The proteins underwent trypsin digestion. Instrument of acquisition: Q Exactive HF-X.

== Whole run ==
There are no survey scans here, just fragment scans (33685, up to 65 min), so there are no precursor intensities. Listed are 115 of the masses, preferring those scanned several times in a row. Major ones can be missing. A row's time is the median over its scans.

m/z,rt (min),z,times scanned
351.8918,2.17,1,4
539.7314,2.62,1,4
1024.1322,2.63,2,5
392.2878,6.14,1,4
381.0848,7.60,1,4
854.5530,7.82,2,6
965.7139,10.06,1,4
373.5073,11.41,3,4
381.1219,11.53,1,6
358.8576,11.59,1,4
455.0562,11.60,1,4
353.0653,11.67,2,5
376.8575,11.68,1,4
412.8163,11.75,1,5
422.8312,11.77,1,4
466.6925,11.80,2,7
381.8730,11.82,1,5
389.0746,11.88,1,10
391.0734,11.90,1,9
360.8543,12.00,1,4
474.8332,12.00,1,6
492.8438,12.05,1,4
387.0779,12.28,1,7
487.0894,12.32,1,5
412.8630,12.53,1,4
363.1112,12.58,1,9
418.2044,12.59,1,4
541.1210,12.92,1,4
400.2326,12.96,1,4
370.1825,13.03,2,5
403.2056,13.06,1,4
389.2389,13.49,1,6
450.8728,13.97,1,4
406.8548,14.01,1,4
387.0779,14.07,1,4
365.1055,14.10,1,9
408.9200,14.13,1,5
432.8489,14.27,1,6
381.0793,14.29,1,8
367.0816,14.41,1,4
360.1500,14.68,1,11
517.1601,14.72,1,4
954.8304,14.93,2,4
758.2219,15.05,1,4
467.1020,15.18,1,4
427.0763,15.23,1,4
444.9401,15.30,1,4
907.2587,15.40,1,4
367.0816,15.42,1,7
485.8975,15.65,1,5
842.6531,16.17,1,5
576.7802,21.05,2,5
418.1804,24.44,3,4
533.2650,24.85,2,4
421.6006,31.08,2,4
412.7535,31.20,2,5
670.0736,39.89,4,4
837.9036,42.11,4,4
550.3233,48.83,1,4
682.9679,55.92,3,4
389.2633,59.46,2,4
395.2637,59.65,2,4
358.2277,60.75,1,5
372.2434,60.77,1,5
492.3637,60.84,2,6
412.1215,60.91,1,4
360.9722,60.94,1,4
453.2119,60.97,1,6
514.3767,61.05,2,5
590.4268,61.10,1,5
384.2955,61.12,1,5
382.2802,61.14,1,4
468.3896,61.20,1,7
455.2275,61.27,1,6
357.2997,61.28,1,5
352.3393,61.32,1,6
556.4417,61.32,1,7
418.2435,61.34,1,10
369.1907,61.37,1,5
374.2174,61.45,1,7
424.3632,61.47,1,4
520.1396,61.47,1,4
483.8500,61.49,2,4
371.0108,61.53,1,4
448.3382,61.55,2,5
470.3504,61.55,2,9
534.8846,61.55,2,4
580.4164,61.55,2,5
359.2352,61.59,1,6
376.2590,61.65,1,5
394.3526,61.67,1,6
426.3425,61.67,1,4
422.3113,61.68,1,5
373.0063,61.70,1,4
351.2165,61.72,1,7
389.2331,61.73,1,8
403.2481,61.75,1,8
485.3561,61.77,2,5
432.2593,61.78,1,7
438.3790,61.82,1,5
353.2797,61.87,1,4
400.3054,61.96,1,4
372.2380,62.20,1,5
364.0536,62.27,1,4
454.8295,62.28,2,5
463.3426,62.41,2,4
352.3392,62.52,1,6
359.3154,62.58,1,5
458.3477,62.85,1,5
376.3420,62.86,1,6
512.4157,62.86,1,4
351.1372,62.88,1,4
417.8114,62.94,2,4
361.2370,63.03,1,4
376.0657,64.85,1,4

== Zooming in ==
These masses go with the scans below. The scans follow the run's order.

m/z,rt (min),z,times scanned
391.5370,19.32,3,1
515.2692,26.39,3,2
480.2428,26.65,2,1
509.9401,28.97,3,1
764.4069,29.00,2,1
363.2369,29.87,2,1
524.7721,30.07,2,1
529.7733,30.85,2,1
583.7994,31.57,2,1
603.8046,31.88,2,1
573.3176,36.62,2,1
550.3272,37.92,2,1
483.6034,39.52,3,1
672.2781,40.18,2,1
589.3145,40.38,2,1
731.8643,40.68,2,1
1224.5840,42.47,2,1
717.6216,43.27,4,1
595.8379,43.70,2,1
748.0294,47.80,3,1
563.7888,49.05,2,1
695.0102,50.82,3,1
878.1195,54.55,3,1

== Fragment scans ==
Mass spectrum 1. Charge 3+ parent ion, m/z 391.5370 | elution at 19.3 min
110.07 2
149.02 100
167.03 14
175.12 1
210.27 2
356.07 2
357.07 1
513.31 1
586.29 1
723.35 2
Possible identities:
  IAQHHFTYR, 90%
Assigned peaks: 110.07: imm H, 723.35: y5, 586.29: y4, 175.12: y1

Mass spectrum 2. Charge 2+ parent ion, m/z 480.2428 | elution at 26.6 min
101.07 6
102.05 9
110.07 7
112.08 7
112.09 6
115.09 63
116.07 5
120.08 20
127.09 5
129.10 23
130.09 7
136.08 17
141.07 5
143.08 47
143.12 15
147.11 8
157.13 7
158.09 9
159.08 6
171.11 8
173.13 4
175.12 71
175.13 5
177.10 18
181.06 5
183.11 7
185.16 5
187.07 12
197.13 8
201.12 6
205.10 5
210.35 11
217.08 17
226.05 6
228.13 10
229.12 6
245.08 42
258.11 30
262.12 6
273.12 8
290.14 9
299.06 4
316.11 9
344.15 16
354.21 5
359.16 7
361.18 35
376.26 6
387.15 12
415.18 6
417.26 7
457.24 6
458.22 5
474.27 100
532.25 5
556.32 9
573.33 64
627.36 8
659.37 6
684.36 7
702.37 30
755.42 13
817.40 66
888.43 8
Possible identities:
  AADEVLADR, 99%
Assigned peaks: 474.27: y4, 175.12: y1, 817.40: y7, 573.33: y5, 115.09: a2, 143.08: b2, 245.08: int(DE), 361.18: y3, 258.11: b3, 702.37: y6, 217.08: int(DE-CO), 187.07: int(AD), 387.15: b4, 290.14: y2, 102.05: imm E, 158.09: y1-NH3, 316.11: int(ADE), 273.12: y2-NH3, 359.16: a4, 684.36: y6-H2O, 201.12: int(EV-CO), 159.08: int(AD-CO), 229.12: int(EV), 415.18: int(ADEV), 457.24: y4-NH3, 112.09: imm R-NH3

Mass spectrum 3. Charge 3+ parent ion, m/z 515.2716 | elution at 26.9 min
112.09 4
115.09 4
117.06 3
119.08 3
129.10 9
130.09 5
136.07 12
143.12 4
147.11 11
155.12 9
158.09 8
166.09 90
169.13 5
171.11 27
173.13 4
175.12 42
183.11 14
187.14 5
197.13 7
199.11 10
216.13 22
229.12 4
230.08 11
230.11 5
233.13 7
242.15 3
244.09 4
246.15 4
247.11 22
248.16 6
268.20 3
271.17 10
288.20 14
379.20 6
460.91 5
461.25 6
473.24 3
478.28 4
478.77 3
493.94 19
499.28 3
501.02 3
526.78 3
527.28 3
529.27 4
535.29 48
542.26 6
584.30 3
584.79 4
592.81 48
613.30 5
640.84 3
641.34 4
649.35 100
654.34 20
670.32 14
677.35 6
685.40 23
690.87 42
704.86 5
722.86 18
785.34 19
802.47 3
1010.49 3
Possible identities:
  VM[Oxidation]IDNNRPNSVLR, 99%
Assigned peaks: 649.35: y11(2+), 592.81: y10(2+), 535.29: y9(2+), 690.87: y12-CH4SO(2+), 175.12: y1, 685.40: y6, 247.11: b2, 493.94: prec-CH4SO(3+), 722.86: y12(2+), 288.20: y2, 183.11: b2-CH4SO, 271.17: y2-NH3, 158.09: y1-NH3, 641.34: y11-NH3(2+) M+1, 229.12: int(ID), 478.28: y8(2+), 112.09: imm R-NH3, 527.28: y9-NH3(2+) M+1, 584.30: y10-NH3(2+), 640.84: y11-NH3(2+), 526.78: y9-NH3(2+)

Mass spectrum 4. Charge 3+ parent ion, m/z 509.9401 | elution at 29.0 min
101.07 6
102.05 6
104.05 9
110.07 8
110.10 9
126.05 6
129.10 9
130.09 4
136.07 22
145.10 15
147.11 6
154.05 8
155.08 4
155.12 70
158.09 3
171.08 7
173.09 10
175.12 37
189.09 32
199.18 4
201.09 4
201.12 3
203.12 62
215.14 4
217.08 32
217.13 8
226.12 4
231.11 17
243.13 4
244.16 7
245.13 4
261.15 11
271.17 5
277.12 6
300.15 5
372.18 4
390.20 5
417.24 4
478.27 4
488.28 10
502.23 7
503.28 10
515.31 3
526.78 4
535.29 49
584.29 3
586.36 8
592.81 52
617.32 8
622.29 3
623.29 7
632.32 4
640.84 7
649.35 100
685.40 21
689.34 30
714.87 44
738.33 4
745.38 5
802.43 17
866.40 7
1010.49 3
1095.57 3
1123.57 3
Against scan 3, this peptide measures about 15.99 Da lighter. The peaks in common include scan 3's y1, y6, y8(2+), y9(2+), y10(2+) and y11(2+). Moved by the same mass, divided by the ion's charge: scan 3's b2 to 231.11, y12(2+) to 714.87.
Possible identities:
  VMIDNNRPNSVLR, 99%
Assigned peaks: 649.35: y11(2+), 203.12: a2, 592.81: y10(2+), 535.29: y9(2+), 714.87: y12(2+), 175.12: y1, 685.40: y6, 231.11: b2, 104.05: imm M, 217.13: int(MI-CO), 640.84: y11-NH3(2+), 271.17: y2-NH3, 526.78: y9-NH3(2+), 478.27: y8(2+), 245.13: int(MI), 158.09: y1-NH3, 584.29: y10-NH3(2+)
Apparently also in the isolation window: SEIGELENK, 2+, precursor 509.76. Ions: 147.11: y1, 217.08: b2, 261.15: y2, 390.20: y3, 503.28: y4, 632.32: y5, 689.34: y6, 802.43: y7

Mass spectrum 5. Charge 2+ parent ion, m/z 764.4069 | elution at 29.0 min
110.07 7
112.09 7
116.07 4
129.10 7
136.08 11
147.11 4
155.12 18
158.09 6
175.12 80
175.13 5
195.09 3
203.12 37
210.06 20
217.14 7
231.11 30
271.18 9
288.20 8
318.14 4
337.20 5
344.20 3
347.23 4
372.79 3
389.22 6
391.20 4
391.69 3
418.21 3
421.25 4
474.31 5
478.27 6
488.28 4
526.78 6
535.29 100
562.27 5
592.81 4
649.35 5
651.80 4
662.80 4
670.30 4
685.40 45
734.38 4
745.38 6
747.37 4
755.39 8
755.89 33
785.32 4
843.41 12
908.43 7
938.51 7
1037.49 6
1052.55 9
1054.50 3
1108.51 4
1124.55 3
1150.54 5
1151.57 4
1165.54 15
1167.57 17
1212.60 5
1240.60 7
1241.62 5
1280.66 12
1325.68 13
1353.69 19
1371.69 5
Same neutral mass as scan 4, at another charge and at about the same time. Shared peaks include scan 4's b2, y1, y6, y8(2+), y9(2+), y10(2+) and y11(2+).
Possible identities:
  VMIDNNRPNSVLR, 99%
Assigned peaks: 535.29: y9(2+), 175.12: y1, 685.40: y6, 203.12: a2, 755.89: prec-NH3(2+), 231.11: b2, 1353.69: b12, 1167.57: y10-NH3, 1325.68: a12, 1280.66: y11-NH3, 843.41: b7, 1052.55: y9-NH3, 271.18: y2-NH3, 755.39: prec-H2O(2+), 288.20: y2, 1240.60: b11, 112.09: imm R-NH3, 938.51: y8-NH3, 478.27: y8(2+), 526.78: y9-NH3(2+), 1037.49: b9-NH3, 158.09: y1-NH3, 1212.60: a11, 562.27: b10-H2O(2+), 649.35: y11(2+), 592.81: y10(2+), 421.25: y7(2+), 1054.50: b9, 344.20: b3

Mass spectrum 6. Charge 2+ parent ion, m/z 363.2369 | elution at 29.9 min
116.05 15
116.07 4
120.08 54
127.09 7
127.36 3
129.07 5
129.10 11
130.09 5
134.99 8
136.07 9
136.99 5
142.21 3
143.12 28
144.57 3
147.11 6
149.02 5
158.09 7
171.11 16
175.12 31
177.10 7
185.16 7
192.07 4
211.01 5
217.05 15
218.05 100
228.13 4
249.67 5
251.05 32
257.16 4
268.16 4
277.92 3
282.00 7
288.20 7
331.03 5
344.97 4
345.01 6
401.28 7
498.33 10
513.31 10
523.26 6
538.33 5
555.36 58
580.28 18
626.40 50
Possible identities:
  VAGPLLR, 98%
Assigned peaks: 555.36: y5, 626.40: y6, 175.12: y1, 143.12: a2, 171.11: b2, 498.33: y4, 401.28: y3, 288.20: y2, 158.09: y1-NH3, 249.67: y4(2+), 538.33: y5-NH3, 268.16: int(GPL), 228.13: b3

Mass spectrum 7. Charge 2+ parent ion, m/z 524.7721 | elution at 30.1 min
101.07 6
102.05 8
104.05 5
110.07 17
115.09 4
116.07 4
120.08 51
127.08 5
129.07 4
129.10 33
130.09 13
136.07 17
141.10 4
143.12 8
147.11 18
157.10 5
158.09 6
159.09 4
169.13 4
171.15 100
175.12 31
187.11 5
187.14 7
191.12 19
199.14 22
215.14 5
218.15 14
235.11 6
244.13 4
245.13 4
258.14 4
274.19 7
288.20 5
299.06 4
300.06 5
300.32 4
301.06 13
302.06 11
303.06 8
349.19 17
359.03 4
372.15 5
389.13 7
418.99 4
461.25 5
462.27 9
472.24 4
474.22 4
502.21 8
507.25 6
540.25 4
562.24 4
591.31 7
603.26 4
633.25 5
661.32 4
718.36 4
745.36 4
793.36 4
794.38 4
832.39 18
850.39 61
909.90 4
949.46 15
Possible identities:
  VVGSDELMAK, 99%
Assigned peaks: 171.15: a2, 850.39: y8, 129.10: y1-H2O, 199.14: b2, 147.11: y1, 349.19: y3, 949.46: y9, 218.15: y2, 130.09: y1-NH3, 462.27: y4, 102.05: imm E, 591.31: y5, 104.05: imm M, 157.10: int(VG), 245.13: int(LM), 244.13: int(VGS)

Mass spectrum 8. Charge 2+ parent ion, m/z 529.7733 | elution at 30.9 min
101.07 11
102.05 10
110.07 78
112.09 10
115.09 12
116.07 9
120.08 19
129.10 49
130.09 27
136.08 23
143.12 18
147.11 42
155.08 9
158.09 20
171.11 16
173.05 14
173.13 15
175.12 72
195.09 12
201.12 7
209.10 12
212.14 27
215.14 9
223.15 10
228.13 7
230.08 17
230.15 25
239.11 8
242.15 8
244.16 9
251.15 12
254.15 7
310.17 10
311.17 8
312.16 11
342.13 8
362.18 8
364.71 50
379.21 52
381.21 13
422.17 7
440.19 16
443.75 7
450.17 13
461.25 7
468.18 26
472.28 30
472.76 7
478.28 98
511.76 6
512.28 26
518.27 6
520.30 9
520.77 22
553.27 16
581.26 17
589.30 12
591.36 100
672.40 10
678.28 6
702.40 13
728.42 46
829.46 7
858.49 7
Possible identities:
  DGGTHLVGFR, 99%
Assigned peaks: 591.36: y5, 478.28: y4, 110.07: imm H, 175.12: y1, 379.21: y3, 364.71: y6(2+), 728.42: y6, 468.18: b5, 520.77: prec-H2O(2+), 158.09: y1-NH3, 120.08: imm F, 581.26: b6, 230.08: b3, 553.27: a6, 440.19: a5, 173.05: b2, 450.17: b5-H2O, 251.15: int(HL), 223.15: int(HL-CO), 112.09: imm R-NH3, 362.18: y3-NH3, 239.11: int(TH), 461.25: y4-NH3, 443.75: y8(2+), 829.46: y7

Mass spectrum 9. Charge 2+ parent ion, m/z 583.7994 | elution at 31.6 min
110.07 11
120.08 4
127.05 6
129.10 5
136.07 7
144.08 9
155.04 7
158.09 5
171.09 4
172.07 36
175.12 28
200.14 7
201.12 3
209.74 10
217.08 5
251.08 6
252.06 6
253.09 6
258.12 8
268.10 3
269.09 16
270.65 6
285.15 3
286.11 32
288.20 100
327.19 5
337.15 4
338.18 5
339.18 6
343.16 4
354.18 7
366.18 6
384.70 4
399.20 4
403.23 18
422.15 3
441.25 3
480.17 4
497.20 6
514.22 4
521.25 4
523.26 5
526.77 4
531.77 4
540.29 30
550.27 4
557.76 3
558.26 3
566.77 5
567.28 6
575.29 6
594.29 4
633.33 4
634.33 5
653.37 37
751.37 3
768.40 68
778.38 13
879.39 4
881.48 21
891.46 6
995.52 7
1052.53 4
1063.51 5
Possible identities:
  NGNIDLHDLR, 99%
Assigned peaks: 288.20: y2, 768.40: y6, 653.37: y5, 172.07: b2, 286.11: b3, 540.29: y4, 175.12: y1, 881.48: y7, 403.23: y3, 269.09: b3-NH3, 110.07: imm H, 144.08: a2, 258.12: a3, 155.04: b2-NH3, 995.52: y8, 497.20: b5-NH3, 366.18: int(DLH), 253.09: int(HD), 575.29: prec-NH3(2+), 523.26: y4-NH3, 158.09: y1-NH3, 327.19: y5(2+), 384.70: y6(2+), 399.20: b4, 526.77: y9(2+), 1052.53: y9, 879.39: b8, 514.22: b5, 343.16: int(NID), 268.10: b3-H2O, 285.15: int(GNI), 751.37: y6-NH3, 441.25: y7(2+)

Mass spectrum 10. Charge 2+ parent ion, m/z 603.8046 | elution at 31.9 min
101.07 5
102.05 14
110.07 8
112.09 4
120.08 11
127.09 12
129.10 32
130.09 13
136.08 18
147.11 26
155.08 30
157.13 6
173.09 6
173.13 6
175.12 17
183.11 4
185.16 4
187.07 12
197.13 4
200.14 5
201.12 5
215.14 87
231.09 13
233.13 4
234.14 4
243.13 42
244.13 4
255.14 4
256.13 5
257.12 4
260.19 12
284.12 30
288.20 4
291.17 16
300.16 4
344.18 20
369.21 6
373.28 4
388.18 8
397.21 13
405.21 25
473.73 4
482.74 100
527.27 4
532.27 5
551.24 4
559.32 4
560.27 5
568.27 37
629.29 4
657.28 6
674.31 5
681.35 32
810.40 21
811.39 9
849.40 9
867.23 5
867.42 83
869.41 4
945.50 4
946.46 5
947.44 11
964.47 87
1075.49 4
Possible identities:
  IEPGELYNGSK, 99%
Assigned peaks: 482.74: y9(2+), 215.14: a2, 964.47: y9, 867.42: y8, 243.13: b2, 568.27: y5, 681.35: y6, 129.10: y1-H2O, 284.12: int(EPG), 155.08: int(PG), 147.11: y1, 405.21: y4, 810.40: y7, 136.08: imm Y, 291.17: y3, 102.05: imm E, 130.09: y1-NH3, 397.21: b4, 127.09: int(PG-CO), 187.07: int(GE), 947.44: y9-NH3, 849.40: y8-H2O, 388.18: y4-NH3, 369.21: a4, 674.31: int(PGELYN), 560.27: int(PGELY), 946.46: y9-H2O, 551.24: y5-NH3, 234.14: y2, 473.73: y9-H2O(2+), 1075.49: y10-H2O, 300.16: int(GEL)

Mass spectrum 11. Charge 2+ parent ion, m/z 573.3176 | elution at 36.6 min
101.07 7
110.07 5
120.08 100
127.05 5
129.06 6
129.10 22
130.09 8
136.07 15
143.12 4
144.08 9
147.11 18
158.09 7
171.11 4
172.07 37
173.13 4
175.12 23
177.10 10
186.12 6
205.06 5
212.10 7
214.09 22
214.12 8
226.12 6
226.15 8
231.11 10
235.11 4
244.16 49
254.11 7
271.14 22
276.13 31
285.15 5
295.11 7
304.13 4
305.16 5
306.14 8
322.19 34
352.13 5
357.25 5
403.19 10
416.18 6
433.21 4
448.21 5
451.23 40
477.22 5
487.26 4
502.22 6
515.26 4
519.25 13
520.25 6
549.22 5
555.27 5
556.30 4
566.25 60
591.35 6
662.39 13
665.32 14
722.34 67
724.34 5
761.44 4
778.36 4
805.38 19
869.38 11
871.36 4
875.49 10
Possible identities:
  NGVNVAYAIPK, 99%
Assigned peaks: 244.16: y2, 172.07: b2, 129.10: y1-H2O, 271.14: b3, 147.11: y1, 136.07: imm Y, 662.39: y6, 875.49: y8, 144.08: a2, 130.09: y1-NH3, 306.14: int(AYA), 226.15: y2-H2O, 254.11: b3-NH3, 591.35: y5, 357.25: y3, 448.21: int(NVAY), 285.15: int(NVA), 761.44: y7

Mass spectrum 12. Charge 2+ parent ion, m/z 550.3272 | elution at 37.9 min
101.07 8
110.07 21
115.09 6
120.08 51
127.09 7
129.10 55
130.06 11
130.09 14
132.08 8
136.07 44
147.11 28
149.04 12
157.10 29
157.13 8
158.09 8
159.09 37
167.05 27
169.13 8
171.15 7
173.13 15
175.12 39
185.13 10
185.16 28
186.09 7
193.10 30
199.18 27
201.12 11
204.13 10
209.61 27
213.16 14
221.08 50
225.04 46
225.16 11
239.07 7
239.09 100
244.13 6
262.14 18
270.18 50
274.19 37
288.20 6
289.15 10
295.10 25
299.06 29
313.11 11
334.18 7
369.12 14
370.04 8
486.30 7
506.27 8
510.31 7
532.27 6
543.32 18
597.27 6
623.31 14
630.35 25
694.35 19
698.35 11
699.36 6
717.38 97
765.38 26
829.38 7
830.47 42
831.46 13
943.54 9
Possible identities:
  GVLISSGPLTR, 99%
Assigned peaks: 717.38: y7, 129.10: a2, 270.18: b3, 830.47: y8, 175.12: y1, 157.10: b2, 630.35: y6, 543.32: y5, 943.54: y9, 158.09: y1-NH3, 486.30: y4, 699.36: y7-H2O

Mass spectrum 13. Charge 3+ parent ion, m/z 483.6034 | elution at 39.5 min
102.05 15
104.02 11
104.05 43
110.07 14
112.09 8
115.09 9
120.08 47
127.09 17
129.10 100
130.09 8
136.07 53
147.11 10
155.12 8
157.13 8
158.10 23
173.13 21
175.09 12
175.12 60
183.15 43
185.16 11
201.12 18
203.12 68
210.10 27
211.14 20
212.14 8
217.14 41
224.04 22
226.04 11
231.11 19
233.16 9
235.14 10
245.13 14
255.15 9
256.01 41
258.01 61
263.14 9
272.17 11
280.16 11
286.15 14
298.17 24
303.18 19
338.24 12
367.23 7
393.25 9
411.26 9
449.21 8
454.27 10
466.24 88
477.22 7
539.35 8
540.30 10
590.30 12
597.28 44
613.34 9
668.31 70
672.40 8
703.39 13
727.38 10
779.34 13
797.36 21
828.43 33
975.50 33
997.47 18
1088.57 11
Possible identities:
  IKPISLEAMYQR, 98%
Assigned peaks: 466.24: y3, 668.31: y5, 175.12: y1, 136.07: imm Y, 597.28: y4, 104.05: imm M, 298.17: int(PIS), 797.36: y6, 303.18: y2, 997.47: y8, 102.05: imm E, 286.15: y2-NH3, 779.34: y6-H2O, 280.16: int(PIS-H2O), 540.30: int(PISLE), 539.35: b5, 449.21: y3-NH3, 112.09: imm R-NH3
Apparently also in the isolation window: MVMLFTNSHTIR, 3+, precursor 483.92. Ions: 231.11: b2, 613.34: y5, 727.38: y6, 828.43: y7, 975.50: y8, 1088.57: y9

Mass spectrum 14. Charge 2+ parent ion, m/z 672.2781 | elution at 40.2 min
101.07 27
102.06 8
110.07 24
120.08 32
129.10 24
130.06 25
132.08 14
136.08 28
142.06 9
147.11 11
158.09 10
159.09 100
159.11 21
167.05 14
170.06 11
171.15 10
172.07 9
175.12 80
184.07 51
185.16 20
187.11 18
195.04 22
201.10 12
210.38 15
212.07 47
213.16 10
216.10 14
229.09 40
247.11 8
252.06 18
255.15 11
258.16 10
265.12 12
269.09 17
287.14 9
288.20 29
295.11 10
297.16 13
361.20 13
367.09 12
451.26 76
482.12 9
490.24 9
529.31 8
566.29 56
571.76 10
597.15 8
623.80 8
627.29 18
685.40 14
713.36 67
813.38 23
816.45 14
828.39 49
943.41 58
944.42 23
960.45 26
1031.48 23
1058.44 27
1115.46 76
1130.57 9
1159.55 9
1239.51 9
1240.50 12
Possible identities:
  NNGDDDFDYLR, 99%
Assigned peaks: 175.12: y1, 1115.46: y9, 451.26: y3, 713.36: y5, 943.41: y7, 566.29: y4, 828.39: y6, 212.07: b2-NH3, 229.09: b2, 120.08: imm F, 288.20: y2, 136.08: imm Y, 1058.44: y8, 269.09: b3-NH3, 201.10: a2, 158.09: y1-NH3, 172.07: int(NG)

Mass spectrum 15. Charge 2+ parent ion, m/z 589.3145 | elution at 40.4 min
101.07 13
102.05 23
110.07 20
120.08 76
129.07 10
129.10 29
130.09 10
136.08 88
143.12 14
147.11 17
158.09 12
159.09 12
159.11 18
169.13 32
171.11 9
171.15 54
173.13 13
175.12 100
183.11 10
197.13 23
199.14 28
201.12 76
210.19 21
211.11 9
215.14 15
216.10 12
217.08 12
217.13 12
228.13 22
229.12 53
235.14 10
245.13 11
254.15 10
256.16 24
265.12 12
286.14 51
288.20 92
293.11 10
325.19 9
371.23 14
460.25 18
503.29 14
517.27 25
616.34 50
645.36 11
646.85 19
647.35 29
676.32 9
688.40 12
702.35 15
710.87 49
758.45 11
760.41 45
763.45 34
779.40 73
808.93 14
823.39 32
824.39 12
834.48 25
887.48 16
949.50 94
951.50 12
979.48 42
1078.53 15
Possible identities:
  VVGVFTDGDLR, 99%
Assigned peaks: 175.12: y1, 288.20: y2, 120.08: imm F, 171.15: a2, 286.14: int(GDL), 979.48: y9, 823.39: y7, 199.14: b2, 256.16: b3, 460.25: y4, 158.09: y1-NH3, 676.32: y6

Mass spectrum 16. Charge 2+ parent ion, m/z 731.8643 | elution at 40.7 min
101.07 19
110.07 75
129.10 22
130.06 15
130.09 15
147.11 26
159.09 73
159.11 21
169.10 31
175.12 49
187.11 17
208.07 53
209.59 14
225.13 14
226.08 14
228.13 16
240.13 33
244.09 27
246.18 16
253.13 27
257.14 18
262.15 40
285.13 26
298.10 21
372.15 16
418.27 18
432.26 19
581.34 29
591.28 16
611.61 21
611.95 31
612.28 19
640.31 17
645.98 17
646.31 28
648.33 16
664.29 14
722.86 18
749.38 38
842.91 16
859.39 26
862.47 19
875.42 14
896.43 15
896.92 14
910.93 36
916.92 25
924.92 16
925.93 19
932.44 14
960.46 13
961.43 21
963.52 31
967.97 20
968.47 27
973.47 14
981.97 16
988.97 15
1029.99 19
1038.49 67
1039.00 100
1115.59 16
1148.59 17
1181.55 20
Possible identities:
  QDAGQTLTTDWVK, 99%
Assigned peaks: 159.09: imm W, 749.38: y6, 963.52: y8, 244.09: b2, 147.11: y1, 129.10: y1-H2O, 298.10: b3-NH3, 432.26: y3, 101.07: a1, 862.47: y7, 722.86: prec-H2O(2+), 1148.59: y10, 648.33: y5, 246.18: y2, 372.15: b4, 130.09: y1-NH3, 226.08: b2-H2O

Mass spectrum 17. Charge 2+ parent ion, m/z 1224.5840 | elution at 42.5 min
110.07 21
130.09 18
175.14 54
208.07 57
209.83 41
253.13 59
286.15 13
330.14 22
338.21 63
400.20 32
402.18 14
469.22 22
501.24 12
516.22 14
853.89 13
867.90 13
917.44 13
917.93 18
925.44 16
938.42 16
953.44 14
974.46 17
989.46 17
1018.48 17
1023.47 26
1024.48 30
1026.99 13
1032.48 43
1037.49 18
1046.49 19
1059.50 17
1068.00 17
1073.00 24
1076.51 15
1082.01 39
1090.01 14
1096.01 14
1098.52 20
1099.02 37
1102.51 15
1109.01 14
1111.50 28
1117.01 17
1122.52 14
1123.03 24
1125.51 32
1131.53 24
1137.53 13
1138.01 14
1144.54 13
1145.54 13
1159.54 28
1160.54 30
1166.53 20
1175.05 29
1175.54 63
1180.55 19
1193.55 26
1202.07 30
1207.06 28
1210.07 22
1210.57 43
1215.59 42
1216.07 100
Possible identities: unknown

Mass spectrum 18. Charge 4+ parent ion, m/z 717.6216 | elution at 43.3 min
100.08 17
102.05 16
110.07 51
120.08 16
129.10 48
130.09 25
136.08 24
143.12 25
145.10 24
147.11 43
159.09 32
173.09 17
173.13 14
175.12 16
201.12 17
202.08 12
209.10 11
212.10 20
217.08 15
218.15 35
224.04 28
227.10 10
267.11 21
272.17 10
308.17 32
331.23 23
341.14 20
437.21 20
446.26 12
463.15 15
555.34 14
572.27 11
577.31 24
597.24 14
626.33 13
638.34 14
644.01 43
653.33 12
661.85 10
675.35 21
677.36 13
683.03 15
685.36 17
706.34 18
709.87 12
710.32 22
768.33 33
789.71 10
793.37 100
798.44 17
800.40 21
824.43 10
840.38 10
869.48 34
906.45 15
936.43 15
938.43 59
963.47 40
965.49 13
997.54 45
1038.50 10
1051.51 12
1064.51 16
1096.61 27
Possible identities:
  VAHEC[Carbamidomethyl]ILDIRPLKEETGISEMDIAK, 99%
Assigned peaks: 793.37: y7, 938.43: b8, 110.07: imm H, 129.10: y1-H2O, 147.11: y1, 644.01: y17(3+), 963.47: y9, 218.15: y2, 308.17: b3, 143.12: a2, 130.09: y1-NH3, 577.31: y5, 331.23: y3, 710.32: b6, 267.11: int(HE), 437.21: b4, 706.34: y6, 201.12: y2-NH3, 1064.51: y10, 102.05: imm E, 906.45: y8, 217.08: int(SE), 463.15: int(SEMD), 597.24: b5, 1051.51: b9, 446.26: y4, 209.10: int(AH)

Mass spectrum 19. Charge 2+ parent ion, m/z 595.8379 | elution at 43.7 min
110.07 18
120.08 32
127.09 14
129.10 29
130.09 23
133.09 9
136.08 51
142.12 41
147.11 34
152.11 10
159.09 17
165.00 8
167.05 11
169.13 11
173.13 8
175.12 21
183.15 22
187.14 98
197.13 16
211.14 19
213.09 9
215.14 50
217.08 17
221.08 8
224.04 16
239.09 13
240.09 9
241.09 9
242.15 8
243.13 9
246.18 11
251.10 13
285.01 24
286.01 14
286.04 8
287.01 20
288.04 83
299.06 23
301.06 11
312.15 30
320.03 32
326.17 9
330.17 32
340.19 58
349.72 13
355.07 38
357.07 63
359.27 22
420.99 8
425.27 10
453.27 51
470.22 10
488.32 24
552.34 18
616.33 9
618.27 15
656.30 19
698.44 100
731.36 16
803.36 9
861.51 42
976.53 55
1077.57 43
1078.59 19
Possible identities:
  ITDYPIELVK, 99%
Assigned peaks: 698.44: y6, 187.14: a2, 340.19: int(PIE), 976.53: y8, 453.27: int(PIEL), 136.08: imm Y, 215.14: b2, 1077.57: y9, 861.51: y7, 147.11: y1, 330.17: b3, 312.15: b3-H2O, 129.10: y1-H2O, 130.09: y1-NH3, 359.27: y3, 183.15: int(PI-CO), 211.14: int(PI), 552.34: int(PIELV), 217.08: int(TD), 197.13: b2-H2O, 349.72: y6(2+), 246.18: y2, 243.13: int(IE)

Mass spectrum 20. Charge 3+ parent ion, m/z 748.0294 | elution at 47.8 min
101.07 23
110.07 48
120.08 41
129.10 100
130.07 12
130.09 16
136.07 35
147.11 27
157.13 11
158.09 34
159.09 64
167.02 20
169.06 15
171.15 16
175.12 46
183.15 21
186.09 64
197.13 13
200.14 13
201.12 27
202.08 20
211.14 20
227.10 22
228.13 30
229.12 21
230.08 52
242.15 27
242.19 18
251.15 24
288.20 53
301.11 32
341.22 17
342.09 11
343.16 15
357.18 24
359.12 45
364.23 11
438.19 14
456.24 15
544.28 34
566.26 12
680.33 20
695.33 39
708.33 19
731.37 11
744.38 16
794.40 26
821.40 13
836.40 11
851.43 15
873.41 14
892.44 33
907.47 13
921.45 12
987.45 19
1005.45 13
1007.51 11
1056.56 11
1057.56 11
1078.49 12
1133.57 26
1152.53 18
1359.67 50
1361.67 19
Possible identities:
  DNEVLHLAWLNSFHQSGM[Oxidation]K, 95%
Assigned peaks: 129.10: y1-H2O, 159.09: imm W, 230.08: b2, 110.07: imm H, 359.12: b3, 120.08: imm F, 892.44: b8, 147.11: y1, 101.07: imm Q, 202.08: a2, 680.33: a6, 708.33: b6, 130.09: y1-NH3, 343.16: y6-H2O(2+), 456.24: int(NEVL), 873.41: y8-CH4SO, 438.19: y4, 821.40: b7, 566.26: y5, 836.40: y14(2+), 342.09: b3-NH3, 364.23: int(LHL)

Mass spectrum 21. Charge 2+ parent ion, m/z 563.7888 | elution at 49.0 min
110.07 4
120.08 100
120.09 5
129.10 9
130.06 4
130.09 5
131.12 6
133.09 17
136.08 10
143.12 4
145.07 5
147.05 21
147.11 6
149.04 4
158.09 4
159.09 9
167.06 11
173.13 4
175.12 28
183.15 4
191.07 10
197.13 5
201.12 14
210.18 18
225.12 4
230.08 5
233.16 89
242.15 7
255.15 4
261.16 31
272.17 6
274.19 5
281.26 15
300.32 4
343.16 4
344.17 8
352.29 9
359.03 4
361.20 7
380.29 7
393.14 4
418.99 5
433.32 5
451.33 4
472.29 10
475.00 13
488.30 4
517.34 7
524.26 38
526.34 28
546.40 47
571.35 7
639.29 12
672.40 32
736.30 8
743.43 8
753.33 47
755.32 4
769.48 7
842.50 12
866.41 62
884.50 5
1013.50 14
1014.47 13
Possible identities:
  LFINDYWR, 99%
Assigned peaks: 120.08: imm F, 233.16: a2, 866.41: y6, 753.33: y5, 524.26: y3, 261.16: b2, 175.12: y1, 1013.50: y7, 639.29: y4, 136.08: imm Y, 159.09: imm W, 736.30: y5-NH3, 344.17: y2-NH3, 361.20: y2, 230.08: int(ND), 393.14: int(NDY), 343.16: int(IND), 158.09: y1-NH3

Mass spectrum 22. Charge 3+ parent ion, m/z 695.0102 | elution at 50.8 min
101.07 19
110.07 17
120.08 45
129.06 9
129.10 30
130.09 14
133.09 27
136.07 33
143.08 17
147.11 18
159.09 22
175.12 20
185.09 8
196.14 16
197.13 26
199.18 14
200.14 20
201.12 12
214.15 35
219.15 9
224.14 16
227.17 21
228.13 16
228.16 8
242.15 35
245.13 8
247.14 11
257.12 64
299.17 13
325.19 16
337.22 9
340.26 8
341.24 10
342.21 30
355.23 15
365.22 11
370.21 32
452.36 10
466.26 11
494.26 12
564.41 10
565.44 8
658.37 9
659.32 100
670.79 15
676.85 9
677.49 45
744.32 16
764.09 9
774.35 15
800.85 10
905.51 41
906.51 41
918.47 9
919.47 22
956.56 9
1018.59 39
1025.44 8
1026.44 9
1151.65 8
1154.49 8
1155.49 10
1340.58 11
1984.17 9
Possible identities:
  QLLQLFWENHDPAQGMR, 99%
Assigned peaks: 659.32: y6, 257.12: int(AQG), 120.08: imm F, 242.15: b2, 214.15: a2, 159.09: imm W, 175.12: y1, 101.07: a1, 110.07: imm H, 224.14: b2-H2O, 744.32: y12(2+), 670.79: y11(2+), 774.35: y7, 355.23: b3, 466.26: b4-NH3, 1340.58: y11, 1155.49: y10 M+1, 800.85: y13(2+), 337.22: b3-H2O, 1026.44: y9 M+1, 1154.49: y10, 1025.44: y9

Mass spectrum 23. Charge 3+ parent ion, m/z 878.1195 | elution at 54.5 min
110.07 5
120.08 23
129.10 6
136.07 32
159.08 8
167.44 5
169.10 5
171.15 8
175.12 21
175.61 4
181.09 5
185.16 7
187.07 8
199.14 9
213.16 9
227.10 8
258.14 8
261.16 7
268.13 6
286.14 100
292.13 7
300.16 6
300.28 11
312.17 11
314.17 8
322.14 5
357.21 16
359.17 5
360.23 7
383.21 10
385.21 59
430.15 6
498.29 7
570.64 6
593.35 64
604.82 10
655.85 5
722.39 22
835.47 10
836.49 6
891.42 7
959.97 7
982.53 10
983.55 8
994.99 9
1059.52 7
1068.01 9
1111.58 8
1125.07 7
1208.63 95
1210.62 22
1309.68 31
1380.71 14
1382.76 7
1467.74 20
Possible identities:
  ADVVIFATGYQSATPEFLEPLAHR, 99%
Assigned peaks: 286.14: b3, 1208.63: y10, 593.35: y5, 385.21: b4, 136.07: imm Y, 1309.68: y11, 120.08: imm F, 722.39: y6, 175.12: y1, 1467.74: y13, 357.21: a4, 1380.71: y12, 312.17: y2, 835.47: y7, 982.53: y8, 604.82: y10(2+), 383.21: y3, 213.16: int(VI), 199.14: int(VV), 227.10: int(PE), 187.07: b2, 314.17: int(DVV), 258.14: a3, 159.08: a2, 171.15: int(VV-CO), 1111.58: y9, 498.29: b5, 292.13: int(YQ), 261.16: int(IF), 360.23: int(VIF), 185.16: int(VI-CO), 1059.52: y19-NH3(2+), 268.13: b3-H2O, 110.07: imm H, 322.14: int(TGY)

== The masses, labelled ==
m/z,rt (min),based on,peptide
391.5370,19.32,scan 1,IAQHHFTYR
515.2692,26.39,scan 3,VM[Oxidation]IDNNRPNSVLR
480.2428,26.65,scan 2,AADEVLADR
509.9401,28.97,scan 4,VMIDNNRPNSVLR
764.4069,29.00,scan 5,VMIDNNRPNSVLR
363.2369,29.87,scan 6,VAGPLLR
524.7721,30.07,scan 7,VVGSDELMAK
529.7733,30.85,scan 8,DGGTHLVGFR
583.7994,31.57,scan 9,NGNIDLHDLR
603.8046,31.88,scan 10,IEPGELYNGSK
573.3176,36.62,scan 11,NGVNVAYAIPK
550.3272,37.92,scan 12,GVLISSGPLTR
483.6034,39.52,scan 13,IKPISLEAMYQR
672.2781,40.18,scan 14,NNGDDDFDYLR
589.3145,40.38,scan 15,VVGVFTDGDLR
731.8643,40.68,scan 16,QDAGQTLTTDWVK
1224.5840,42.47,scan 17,no label
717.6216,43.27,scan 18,VAHEC[Carbamidomethyl]ILDIRPLKEETGISEMDIAK
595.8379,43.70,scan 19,ITDYPIELVK
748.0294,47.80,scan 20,DNEVLHLAWLNSFHQSGM[Oxidation]K
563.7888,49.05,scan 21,LFINDYWR
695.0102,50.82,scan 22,QLLQLFWENHDPAQGMR
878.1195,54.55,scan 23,ADVVIFATGYQSATPEFLEPLAHR